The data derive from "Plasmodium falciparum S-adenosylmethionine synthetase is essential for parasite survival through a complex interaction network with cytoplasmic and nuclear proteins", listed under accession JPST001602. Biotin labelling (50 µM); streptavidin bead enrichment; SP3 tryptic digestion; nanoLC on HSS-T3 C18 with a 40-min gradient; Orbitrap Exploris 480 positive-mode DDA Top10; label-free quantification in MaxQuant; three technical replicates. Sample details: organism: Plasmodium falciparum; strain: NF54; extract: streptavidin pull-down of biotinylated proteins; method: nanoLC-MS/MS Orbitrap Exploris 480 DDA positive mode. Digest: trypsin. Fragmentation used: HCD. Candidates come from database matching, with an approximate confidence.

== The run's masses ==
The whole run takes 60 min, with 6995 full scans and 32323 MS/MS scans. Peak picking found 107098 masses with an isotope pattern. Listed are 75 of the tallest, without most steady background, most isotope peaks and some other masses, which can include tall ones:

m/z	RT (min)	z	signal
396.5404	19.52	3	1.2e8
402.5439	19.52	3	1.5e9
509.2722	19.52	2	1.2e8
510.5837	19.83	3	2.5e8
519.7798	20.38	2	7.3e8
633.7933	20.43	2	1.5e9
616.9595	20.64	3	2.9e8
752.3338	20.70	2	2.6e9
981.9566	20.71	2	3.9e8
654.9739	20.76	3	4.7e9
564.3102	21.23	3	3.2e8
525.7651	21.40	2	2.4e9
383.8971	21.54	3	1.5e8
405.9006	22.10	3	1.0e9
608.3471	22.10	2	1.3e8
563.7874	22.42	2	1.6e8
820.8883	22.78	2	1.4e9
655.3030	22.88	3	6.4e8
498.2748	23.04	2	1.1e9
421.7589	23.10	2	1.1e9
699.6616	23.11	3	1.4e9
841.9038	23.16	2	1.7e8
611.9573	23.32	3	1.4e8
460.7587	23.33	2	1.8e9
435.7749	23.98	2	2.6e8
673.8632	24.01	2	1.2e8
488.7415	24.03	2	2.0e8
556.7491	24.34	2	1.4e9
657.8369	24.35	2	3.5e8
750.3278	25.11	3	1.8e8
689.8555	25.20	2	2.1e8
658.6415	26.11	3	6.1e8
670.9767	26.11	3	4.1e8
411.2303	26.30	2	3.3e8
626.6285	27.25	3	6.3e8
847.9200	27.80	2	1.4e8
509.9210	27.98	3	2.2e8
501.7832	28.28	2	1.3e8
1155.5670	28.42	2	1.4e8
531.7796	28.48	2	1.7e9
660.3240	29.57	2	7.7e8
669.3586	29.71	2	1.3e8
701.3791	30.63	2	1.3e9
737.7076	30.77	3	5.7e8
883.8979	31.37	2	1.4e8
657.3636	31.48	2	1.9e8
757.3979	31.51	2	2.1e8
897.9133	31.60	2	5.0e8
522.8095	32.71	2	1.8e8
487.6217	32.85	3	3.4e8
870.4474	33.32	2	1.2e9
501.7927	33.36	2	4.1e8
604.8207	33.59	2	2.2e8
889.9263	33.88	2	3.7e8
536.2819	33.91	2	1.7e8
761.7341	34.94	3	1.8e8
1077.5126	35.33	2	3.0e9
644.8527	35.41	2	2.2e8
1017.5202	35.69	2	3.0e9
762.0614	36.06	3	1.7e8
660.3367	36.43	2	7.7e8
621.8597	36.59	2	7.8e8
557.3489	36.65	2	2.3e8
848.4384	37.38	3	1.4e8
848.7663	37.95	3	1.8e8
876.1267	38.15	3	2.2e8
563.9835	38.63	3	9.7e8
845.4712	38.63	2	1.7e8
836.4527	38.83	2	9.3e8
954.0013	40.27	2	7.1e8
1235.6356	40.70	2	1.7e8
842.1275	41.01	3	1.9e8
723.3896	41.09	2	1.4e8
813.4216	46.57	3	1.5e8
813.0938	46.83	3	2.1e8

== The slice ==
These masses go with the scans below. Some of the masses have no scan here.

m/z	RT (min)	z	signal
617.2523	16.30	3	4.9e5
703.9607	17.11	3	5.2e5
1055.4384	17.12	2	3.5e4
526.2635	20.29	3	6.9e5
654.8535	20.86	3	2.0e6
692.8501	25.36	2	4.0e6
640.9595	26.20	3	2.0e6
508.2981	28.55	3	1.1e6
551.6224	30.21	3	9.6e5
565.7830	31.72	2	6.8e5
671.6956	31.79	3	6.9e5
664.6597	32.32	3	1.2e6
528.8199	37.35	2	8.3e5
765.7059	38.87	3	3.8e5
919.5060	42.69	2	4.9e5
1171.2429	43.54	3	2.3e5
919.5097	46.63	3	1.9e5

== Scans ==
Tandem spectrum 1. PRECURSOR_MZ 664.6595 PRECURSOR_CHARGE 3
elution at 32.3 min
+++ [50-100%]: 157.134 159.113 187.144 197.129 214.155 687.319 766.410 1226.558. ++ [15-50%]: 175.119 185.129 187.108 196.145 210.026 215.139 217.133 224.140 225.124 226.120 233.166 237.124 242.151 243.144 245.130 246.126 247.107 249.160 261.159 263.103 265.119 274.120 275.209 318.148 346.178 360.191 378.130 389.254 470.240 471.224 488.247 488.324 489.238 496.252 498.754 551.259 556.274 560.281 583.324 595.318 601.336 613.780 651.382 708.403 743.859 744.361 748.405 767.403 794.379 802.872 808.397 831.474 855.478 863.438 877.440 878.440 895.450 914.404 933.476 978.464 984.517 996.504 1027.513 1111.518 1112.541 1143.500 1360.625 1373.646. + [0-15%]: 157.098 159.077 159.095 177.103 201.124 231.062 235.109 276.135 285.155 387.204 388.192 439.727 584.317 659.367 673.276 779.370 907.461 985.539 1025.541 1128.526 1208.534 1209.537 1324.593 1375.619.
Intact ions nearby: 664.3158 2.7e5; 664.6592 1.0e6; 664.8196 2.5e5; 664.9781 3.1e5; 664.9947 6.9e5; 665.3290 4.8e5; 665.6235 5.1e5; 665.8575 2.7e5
Peptide candidates:
- QLYTLFDDTEDYVNKK	99%
Fragment ions:
y2	275.209
y3	389.254
y4	488.324
y5	651.382
y7	895.450
y8	996.504
y8++	498.754
y9	1111.518
y9++	556.274
y10++	613.780
y11	1373.646
y11++	687.319
y12++	743.859
y13++	794.379
b2	242.151
b6	766.410
b10	1226.558
y7-H2O	877.440
y7-NH3	878.440
b2-H2O	224.140
b2-NH3	225.124
b3-H2O	387.204
b3-NH3	388.192
b4-H2O	488.247
b4-NH3	489.238
b5-H2O	601.336
b6-H2O	748.405
b7-H2O	863.438
b8-H2O	978.464
b10-H2O	1208.534
b10-NH3	1209.537
a2	214.155
FDD internal	378.130
y12++ M+1	744.361

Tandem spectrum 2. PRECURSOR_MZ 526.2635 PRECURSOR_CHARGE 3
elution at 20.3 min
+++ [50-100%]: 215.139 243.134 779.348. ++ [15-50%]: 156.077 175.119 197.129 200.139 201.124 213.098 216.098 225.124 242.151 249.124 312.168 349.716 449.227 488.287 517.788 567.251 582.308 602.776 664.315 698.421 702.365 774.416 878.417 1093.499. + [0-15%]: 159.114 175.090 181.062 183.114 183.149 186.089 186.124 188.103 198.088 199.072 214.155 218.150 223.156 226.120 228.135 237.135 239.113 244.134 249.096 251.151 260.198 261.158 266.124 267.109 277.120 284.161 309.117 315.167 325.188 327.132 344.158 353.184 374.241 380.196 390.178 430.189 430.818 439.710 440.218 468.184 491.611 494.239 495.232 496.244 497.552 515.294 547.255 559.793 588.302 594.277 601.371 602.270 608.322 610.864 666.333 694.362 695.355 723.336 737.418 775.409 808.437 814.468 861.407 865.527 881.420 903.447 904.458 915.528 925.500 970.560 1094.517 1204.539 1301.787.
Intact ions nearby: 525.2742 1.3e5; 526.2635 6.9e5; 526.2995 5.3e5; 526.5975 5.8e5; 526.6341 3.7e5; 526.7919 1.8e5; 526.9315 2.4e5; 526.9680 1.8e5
Peptide candidates:
- LEIQSQVDSQHVGH	99%
Fragment ions:
y1	156.077
y2	213.098
y3	312.168
y4	449.227
y6	664.315
y7	779.348
y7++	390.178
y8	878.417
y8++	439.710
y10	1093.499
y10++	547.255
b2	243.134
y9-NH3++	495.232
y11-NH3	1204.539
y11-NH3++	602.776
y13-H2O++	723.336
b2-H2O	225.124
a2	215.139
SQV internal	315.167
QSQ internal	344.158
DSQH internal	468.184

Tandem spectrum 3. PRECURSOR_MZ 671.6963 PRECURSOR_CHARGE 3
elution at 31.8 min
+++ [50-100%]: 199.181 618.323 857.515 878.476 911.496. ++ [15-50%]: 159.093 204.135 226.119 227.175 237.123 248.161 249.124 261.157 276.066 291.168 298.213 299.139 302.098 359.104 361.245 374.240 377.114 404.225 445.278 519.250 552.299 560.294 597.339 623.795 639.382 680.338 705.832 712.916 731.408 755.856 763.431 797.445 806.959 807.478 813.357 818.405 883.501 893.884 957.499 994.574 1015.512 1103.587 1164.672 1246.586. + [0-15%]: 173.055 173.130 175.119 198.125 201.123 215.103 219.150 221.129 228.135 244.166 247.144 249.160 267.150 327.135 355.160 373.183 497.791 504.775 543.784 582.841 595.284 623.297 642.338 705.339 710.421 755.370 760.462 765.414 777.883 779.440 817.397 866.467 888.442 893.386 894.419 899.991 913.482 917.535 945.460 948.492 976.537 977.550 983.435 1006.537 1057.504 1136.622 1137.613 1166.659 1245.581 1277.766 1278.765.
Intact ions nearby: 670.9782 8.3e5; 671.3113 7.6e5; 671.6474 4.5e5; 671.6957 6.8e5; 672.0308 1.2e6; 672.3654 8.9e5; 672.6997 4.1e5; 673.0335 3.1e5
Peptide candidates:
- VN[Deamidated]GESTFIGIHPSNVVLTK	99%
Fragment ions:
y2	248.161
y3	361.245
y7	760.462
y8	857.515
y9	994.574
y9++	497.791
y11	1164.672
y11++	582.841
y12	1277.766
y12++	639.382
y13++	712.916
y14++	763.431
y15++	806.959
y17++	899.991
y18++	957.499
b2	215.103
y9-NH3	977.550
y18-H2O++	948.492
b16-NH3++	818.405
N[Deamidated]GE internal	302.098
y12 M+1	1278.765

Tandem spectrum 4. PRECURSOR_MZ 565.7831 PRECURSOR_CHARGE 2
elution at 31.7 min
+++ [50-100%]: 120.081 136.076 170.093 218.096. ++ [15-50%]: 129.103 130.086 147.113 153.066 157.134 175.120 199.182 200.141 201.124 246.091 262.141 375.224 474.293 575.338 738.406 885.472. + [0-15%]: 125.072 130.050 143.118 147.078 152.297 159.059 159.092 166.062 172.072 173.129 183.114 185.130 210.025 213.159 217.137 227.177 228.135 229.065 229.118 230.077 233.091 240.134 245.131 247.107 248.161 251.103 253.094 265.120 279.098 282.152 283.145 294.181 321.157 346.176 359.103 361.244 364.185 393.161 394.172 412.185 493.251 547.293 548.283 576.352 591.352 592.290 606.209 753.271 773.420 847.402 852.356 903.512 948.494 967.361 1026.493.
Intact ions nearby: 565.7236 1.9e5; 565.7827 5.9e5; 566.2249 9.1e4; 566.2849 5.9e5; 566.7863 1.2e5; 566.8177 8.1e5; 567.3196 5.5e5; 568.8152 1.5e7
Peptide candidates:
- NMFYTVLDK	99%
Fragment ions:
y1	147.113
y2	262.141
y3	375.224
y4	474.293
y5	575.338
y6	738.406
y7	885.472
b2	246.091
b3	393.161
y1-H2O	129.103
y1-NH3	130.086
b2-NH3	229.065
a2	218.096
TV-CO internal	173.129
TV-H2O internal	183.114
TV internal	201.124
VL internal	213.159
LD internal	229.118
YT-H2O internal	247.107
YT internal	265.120
YTV-H2O internal	346.176
YTV internal	364.185
FYT internal	412.185
Imm-F	120.081
Imm-Y	136.076

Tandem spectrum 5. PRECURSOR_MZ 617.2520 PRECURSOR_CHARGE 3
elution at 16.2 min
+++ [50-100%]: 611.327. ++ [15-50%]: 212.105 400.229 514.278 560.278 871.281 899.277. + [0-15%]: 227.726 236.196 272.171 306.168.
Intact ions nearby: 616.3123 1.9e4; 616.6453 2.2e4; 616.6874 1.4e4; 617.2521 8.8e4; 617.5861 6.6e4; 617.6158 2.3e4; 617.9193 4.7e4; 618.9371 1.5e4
Peptide candidates:
- YDC[Carbamidomethyl]HYC[Carbamidomethyl]PNEPNQPR	90%
Fragment ions:
y2	272.171
y3	400.229
y4	514.278
y5	611.327
y5++	306.168
b6	899.277
a6	871.281
PN internal	212.105

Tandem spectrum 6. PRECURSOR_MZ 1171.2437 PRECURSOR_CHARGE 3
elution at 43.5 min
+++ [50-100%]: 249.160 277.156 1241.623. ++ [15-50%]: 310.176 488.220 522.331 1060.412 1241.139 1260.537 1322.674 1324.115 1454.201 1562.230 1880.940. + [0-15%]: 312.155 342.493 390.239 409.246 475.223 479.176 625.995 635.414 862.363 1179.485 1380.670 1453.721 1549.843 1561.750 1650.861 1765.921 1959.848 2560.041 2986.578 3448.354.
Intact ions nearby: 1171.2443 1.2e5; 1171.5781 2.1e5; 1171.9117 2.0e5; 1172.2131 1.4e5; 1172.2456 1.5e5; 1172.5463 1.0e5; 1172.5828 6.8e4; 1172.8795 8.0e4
Peptide candidates:
- YLISEFDYPNFEIDDTVKNEMNQAILVYK	90%
Fragment ions:
y2	310.176
y3	409.246
y4	522.331
y5	635.414
y11	1322.674
y13	1549.843
y15	1765.921
y16	1880.940
y26++	1561.750
b2	277.156
b3	390.239
a2	249.160
SEFD internal	479.176

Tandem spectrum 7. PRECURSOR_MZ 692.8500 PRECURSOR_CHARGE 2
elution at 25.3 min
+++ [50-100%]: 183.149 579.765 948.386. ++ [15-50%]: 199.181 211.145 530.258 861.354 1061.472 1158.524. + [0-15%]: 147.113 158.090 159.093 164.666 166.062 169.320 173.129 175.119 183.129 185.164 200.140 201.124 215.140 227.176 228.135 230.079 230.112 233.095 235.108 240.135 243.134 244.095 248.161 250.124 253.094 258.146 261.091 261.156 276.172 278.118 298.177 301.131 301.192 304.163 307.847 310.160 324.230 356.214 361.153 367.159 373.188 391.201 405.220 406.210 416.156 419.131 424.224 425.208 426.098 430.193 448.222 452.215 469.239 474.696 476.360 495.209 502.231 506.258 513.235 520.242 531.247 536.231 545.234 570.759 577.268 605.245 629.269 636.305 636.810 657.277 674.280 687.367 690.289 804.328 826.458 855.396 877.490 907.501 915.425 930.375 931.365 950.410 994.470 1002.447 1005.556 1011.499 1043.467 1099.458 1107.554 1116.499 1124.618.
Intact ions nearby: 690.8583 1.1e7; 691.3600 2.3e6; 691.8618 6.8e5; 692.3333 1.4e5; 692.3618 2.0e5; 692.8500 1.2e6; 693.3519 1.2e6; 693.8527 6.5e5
Peptide candidates:
- LLPLSGNC[Carbamidomethyl]PEER	99%
Fragment ions:
y1	175.119
y2	304.163
y4	530.258
y5	690.289
y6	804.328
y7	861.354
y8	948.386
y8++	474.696
y9	1061.472
y10	1158.524
y10++	579.765
y11++	636.305
b2	227.176
b3	324.230
y1-NH3	158.090
y4-NH3	513.235
y8-H2O	930.375
y8-NH3	931.365
y9-H2O	1043.467
y10-H2O++	570.759
a2	199.181
LS-CO internal	173.129
LP-CO internal	183.149
LS internal	201.124
LP internal	211.145
LSG-H2O internal	240.135
LSG internal	258.146
PLS internal	298.177
PLSGN internal	469.239
PLSGNC[Carbamidomethyl] internal	629.269
y11++ M+1	636.810

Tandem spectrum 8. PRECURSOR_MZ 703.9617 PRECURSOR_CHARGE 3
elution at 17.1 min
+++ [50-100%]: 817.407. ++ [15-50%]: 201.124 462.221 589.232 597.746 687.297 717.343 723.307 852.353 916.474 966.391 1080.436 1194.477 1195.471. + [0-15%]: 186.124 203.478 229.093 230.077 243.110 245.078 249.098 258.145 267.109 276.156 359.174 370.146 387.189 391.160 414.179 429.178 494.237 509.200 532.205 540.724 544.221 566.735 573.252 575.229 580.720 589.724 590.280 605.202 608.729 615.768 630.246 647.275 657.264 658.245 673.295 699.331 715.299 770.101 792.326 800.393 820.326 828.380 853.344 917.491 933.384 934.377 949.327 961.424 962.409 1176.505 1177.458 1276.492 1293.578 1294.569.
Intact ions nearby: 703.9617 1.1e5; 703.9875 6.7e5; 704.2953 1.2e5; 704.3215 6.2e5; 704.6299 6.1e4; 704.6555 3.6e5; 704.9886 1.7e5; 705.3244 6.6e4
Peptide candidates:
- EHFENYNTNDEPNTEEK	99%
Fragment ions:
y2	276.156
y6	717.343
y6++	359.174
y8	961.424
y10	1176.505
b2	267.109
b3	414.179
b5	657.264
b6	820.326
b7	934.377
b9++	575.229
b14++	853.344
y2-H2O	258.145
y3-H2O	387.189
y6-H2O	699.331
y7-H2O	828.380
b2-H2O	249.098
FEN internal	391.160

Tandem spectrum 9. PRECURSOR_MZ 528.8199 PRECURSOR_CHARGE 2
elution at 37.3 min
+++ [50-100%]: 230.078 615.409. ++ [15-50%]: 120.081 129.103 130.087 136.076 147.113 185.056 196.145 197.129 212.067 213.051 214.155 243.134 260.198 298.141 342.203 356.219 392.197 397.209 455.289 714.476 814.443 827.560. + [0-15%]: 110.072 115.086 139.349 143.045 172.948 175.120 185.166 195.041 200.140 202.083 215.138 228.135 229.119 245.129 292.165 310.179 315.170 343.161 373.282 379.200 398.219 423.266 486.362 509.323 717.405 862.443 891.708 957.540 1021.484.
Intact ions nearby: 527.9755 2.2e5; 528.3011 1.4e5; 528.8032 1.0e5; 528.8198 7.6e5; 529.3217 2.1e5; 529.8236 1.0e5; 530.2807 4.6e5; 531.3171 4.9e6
Peptide candidates:
- DNLVEIIIK	99%
Fragment ions:
y1	147.113
y2	260.198
y3	373.282
y4	486.362
y5	615.409
y6	714.476
y7	827.560
b2	230.078
b3	343.161
y1-H2O	129.103
y1-NH3	130.087
b2-H2O	212.067
b2-NH3	213.051
a2	202.083
a3	315.170
LVE internal	342.203
EII internal	356.219
LVEI internal	455.289

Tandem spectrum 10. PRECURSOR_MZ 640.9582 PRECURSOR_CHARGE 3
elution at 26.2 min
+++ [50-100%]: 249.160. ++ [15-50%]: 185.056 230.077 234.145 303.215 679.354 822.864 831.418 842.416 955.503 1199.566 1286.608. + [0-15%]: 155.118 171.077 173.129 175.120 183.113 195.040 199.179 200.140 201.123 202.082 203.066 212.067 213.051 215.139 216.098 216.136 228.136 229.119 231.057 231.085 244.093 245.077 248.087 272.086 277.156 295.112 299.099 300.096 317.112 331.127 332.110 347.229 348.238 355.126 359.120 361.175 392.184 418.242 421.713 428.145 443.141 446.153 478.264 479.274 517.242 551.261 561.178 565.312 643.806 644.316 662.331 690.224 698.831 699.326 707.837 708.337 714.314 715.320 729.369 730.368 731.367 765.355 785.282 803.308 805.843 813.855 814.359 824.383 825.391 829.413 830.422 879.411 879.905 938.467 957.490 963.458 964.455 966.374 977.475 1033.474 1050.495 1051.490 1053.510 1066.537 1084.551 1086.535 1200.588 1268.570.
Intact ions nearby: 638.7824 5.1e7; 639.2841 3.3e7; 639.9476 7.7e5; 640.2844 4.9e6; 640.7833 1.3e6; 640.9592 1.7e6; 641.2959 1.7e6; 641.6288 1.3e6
Peptide candidates:
- YIDDQSDELYNFDRK	99%
Fragment ions:
y2	303.215
y3	418.242
y4	565.312
y5	679.354
y6	842.416
y6++	421.713
y7	955.503
y8	1084.551
y9	1199.566
y10	1286.608
y10++	643.806
y11++	707.837
y12++	765.355
y13++	822.864
y14++	879.411
b2	277.156
b3	392.184
b8	966.374
y5-NH3	662.331
y6-NH3	825.391
y8-H2O	1066.537
y11-H2O++	698.831
y11-NH3++	699.326
y13-H2O++	813.855
a2	249.160
SD-H2O internal	185.056
ID-CO internal	201.123
SD internal	203.066
QS internal	216.098
ID internal	229.119
DQ internal	244.093
DE internal	245.077
DQS internal	331.127
SDE internal	332.110
DDQ internal	359.120
DDQS internal	446.153
y11++ M+1	708.337
y13-H2O++ M+1	814.359
y14++ M+1	879.905

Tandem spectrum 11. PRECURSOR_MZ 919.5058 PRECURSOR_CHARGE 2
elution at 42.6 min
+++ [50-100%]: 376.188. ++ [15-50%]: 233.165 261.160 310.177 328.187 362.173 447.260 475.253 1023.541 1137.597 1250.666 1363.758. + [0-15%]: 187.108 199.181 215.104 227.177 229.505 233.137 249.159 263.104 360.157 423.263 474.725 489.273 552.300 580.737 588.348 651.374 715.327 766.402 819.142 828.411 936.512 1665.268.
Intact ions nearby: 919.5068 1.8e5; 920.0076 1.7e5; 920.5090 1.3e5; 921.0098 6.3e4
Peptide candidates:
- LFDVIINSAVDVEIYK	99%
Fragment ions:
y2	310.177
y3	423.263
y4	552.300
y5	651.374
y6	766.402
y8	936.512
y9	1023.541
y10	1137.597
y11	1250.666
y12	1363.758
b2	261.160
b3	376.188
b4	475.253
b5	588.348
a2	233.165
a4	447.260
DV-CO internal	187.108
II-CO internal	199.181
DV internal	215.104
II internal	227.177
FD internal	263.104
DVI internal	328.187
FDV internal	362.173

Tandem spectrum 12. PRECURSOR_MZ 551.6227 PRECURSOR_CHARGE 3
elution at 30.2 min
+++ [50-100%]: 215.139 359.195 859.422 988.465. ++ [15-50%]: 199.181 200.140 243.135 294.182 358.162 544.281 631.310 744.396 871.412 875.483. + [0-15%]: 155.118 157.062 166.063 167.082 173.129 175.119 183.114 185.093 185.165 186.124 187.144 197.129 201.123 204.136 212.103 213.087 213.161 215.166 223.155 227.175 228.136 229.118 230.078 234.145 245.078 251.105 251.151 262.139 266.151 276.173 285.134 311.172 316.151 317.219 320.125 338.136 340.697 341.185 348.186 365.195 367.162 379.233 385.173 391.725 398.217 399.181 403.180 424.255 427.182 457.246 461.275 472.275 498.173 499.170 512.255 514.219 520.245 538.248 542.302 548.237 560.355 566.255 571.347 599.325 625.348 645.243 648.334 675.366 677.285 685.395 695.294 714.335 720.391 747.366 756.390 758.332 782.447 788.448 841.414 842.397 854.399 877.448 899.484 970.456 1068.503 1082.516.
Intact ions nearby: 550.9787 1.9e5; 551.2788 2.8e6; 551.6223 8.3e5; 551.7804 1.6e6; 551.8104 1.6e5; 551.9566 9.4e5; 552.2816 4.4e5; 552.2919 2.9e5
Peptide candidates:
- ILFHNMDPNVIPDK	99%
Fragment ions:
y2	262.139
y3	359.195
y4	472.275
y5	571.347
y6	685.395
y7	782.447
y7++	391.725
b2	227.175
b5	625.348
b6	756.390
b7	871.412
b9	1082.516
y3-H2O	341.185
y11-H2O++	631.310
b7-NH3	854.399
a2	199.181
PNV internal	311.172
FHN internal	399.181
PNVI internal	424.255
Probable second peptide in the scan: IEDISSYFK/2 at m/z 551.28, with b2 243.135, y2 294.182, b3 358.162, y3 457.246, y4 544.281, y6 744.396, y7 859.422, y8 988.465

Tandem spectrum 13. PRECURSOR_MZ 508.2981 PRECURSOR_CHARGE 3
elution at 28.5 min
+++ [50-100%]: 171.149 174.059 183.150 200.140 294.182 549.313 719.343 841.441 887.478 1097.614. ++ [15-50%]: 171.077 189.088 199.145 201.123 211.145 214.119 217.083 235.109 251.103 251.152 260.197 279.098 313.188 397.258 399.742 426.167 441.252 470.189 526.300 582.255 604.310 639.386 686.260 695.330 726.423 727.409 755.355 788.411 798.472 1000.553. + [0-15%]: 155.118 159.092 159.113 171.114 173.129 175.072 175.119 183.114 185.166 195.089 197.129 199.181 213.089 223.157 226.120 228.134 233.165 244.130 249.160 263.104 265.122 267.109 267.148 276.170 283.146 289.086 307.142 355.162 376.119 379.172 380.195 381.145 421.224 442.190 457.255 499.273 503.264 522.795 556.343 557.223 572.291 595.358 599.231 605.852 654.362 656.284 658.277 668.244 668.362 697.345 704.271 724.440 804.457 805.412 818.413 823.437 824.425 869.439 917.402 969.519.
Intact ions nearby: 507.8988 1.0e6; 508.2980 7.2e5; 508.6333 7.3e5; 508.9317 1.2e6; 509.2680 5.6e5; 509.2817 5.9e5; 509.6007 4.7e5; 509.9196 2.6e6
Peptide candidates:
- VVNLPIVERPVC[Carbamidomethyl]K	98%
Fragment ions:
y2	307.142
y4	503.264
y6	788.411
y7	887.478
y8	1000.553
y9	1097.614
y9++	549.313
y10++	605.852
b2	199.145
b3	313.188
y11-NH3++	654.362
a2	171.149
PIVER internal	595.358

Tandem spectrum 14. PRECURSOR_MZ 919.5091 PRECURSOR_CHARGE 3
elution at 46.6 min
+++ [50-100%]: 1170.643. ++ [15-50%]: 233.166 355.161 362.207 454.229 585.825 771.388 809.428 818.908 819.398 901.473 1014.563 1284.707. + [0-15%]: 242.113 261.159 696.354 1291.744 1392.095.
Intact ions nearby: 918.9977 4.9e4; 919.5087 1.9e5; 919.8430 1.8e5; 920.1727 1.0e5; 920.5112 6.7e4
Peptide candidates:
- FLSPNTQIILSSATLPQEVLEITNK	60%
Fragment ions:
y3	362.207
y10	1170.643
y10++	585.825
b2	261.159
b8	901.473
b9	1014.563
b12-NH3	1284.707
a2	233.166
PQE internal	355.161
PQEV internal	454.229
PQEVLE internal	696.354

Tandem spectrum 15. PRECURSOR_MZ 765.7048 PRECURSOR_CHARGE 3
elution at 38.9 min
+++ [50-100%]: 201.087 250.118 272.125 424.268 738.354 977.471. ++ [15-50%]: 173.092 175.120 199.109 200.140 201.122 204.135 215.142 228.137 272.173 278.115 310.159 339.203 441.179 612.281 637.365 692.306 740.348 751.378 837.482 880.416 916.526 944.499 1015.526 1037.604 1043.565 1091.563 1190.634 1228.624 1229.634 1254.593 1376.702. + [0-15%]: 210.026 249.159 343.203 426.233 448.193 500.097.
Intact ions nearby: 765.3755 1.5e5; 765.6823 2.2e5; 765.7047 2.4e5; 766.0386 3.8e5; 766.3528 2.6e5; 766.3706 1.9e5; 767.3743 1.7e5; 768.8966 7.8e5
Peptide candidates:
- AEAVFADNTFGEVN[Deamidated]LHDFIGK	80%
Fragment ions:
y2	204.135
y8	944.499
y9	1043.565
y11	1229.634
y12	1376.702
b2	201.087
b3	272.125
y16-H2O++	880.416
a2	173.092

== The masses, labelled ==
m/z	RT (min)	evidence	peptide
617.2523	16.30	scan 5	YDC[Carbamidomethyl]HYC[Carbamidomethyl]PNEPNQPR
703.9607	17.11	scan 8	EHFENYNTNDEPNTEEK
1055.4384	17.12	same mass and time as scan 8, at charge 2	EHFENYNTNDEPNTEEK
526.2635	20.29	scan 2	LEIQSQVDSQHVGH
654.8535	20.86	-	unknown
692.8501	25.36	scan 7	LLPLSGNC[Carbamidomethyl]PEER
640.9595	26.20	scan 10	YIDDQSDELYNFDRK
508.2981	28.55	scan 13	VVNLPIVERPVC[Carbamidomethyl]K
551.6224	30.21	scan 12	ILFHNMDPNVIPDK
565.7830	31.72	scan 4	NMFYTVLDK
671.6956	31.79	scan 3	VN[Deamidated]GESTFIGIHPSNVVLTK
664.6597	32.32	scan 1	QLYTLFDDTEDYVNKK
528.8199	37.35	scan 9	DNLVEIIIK
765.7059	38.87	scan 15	AEAVFADNTFGEVN[Deamidated]LHDFIGK (uncertain)
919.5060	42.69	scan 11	LFDVIINSAVDVEIYK
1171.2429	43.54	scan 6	YLISEFDYPNFEIDDTVKNEMNQAILVYK
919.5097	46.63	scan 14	FLSPNTQIILSSATLPQEVLEITNK (uncertain)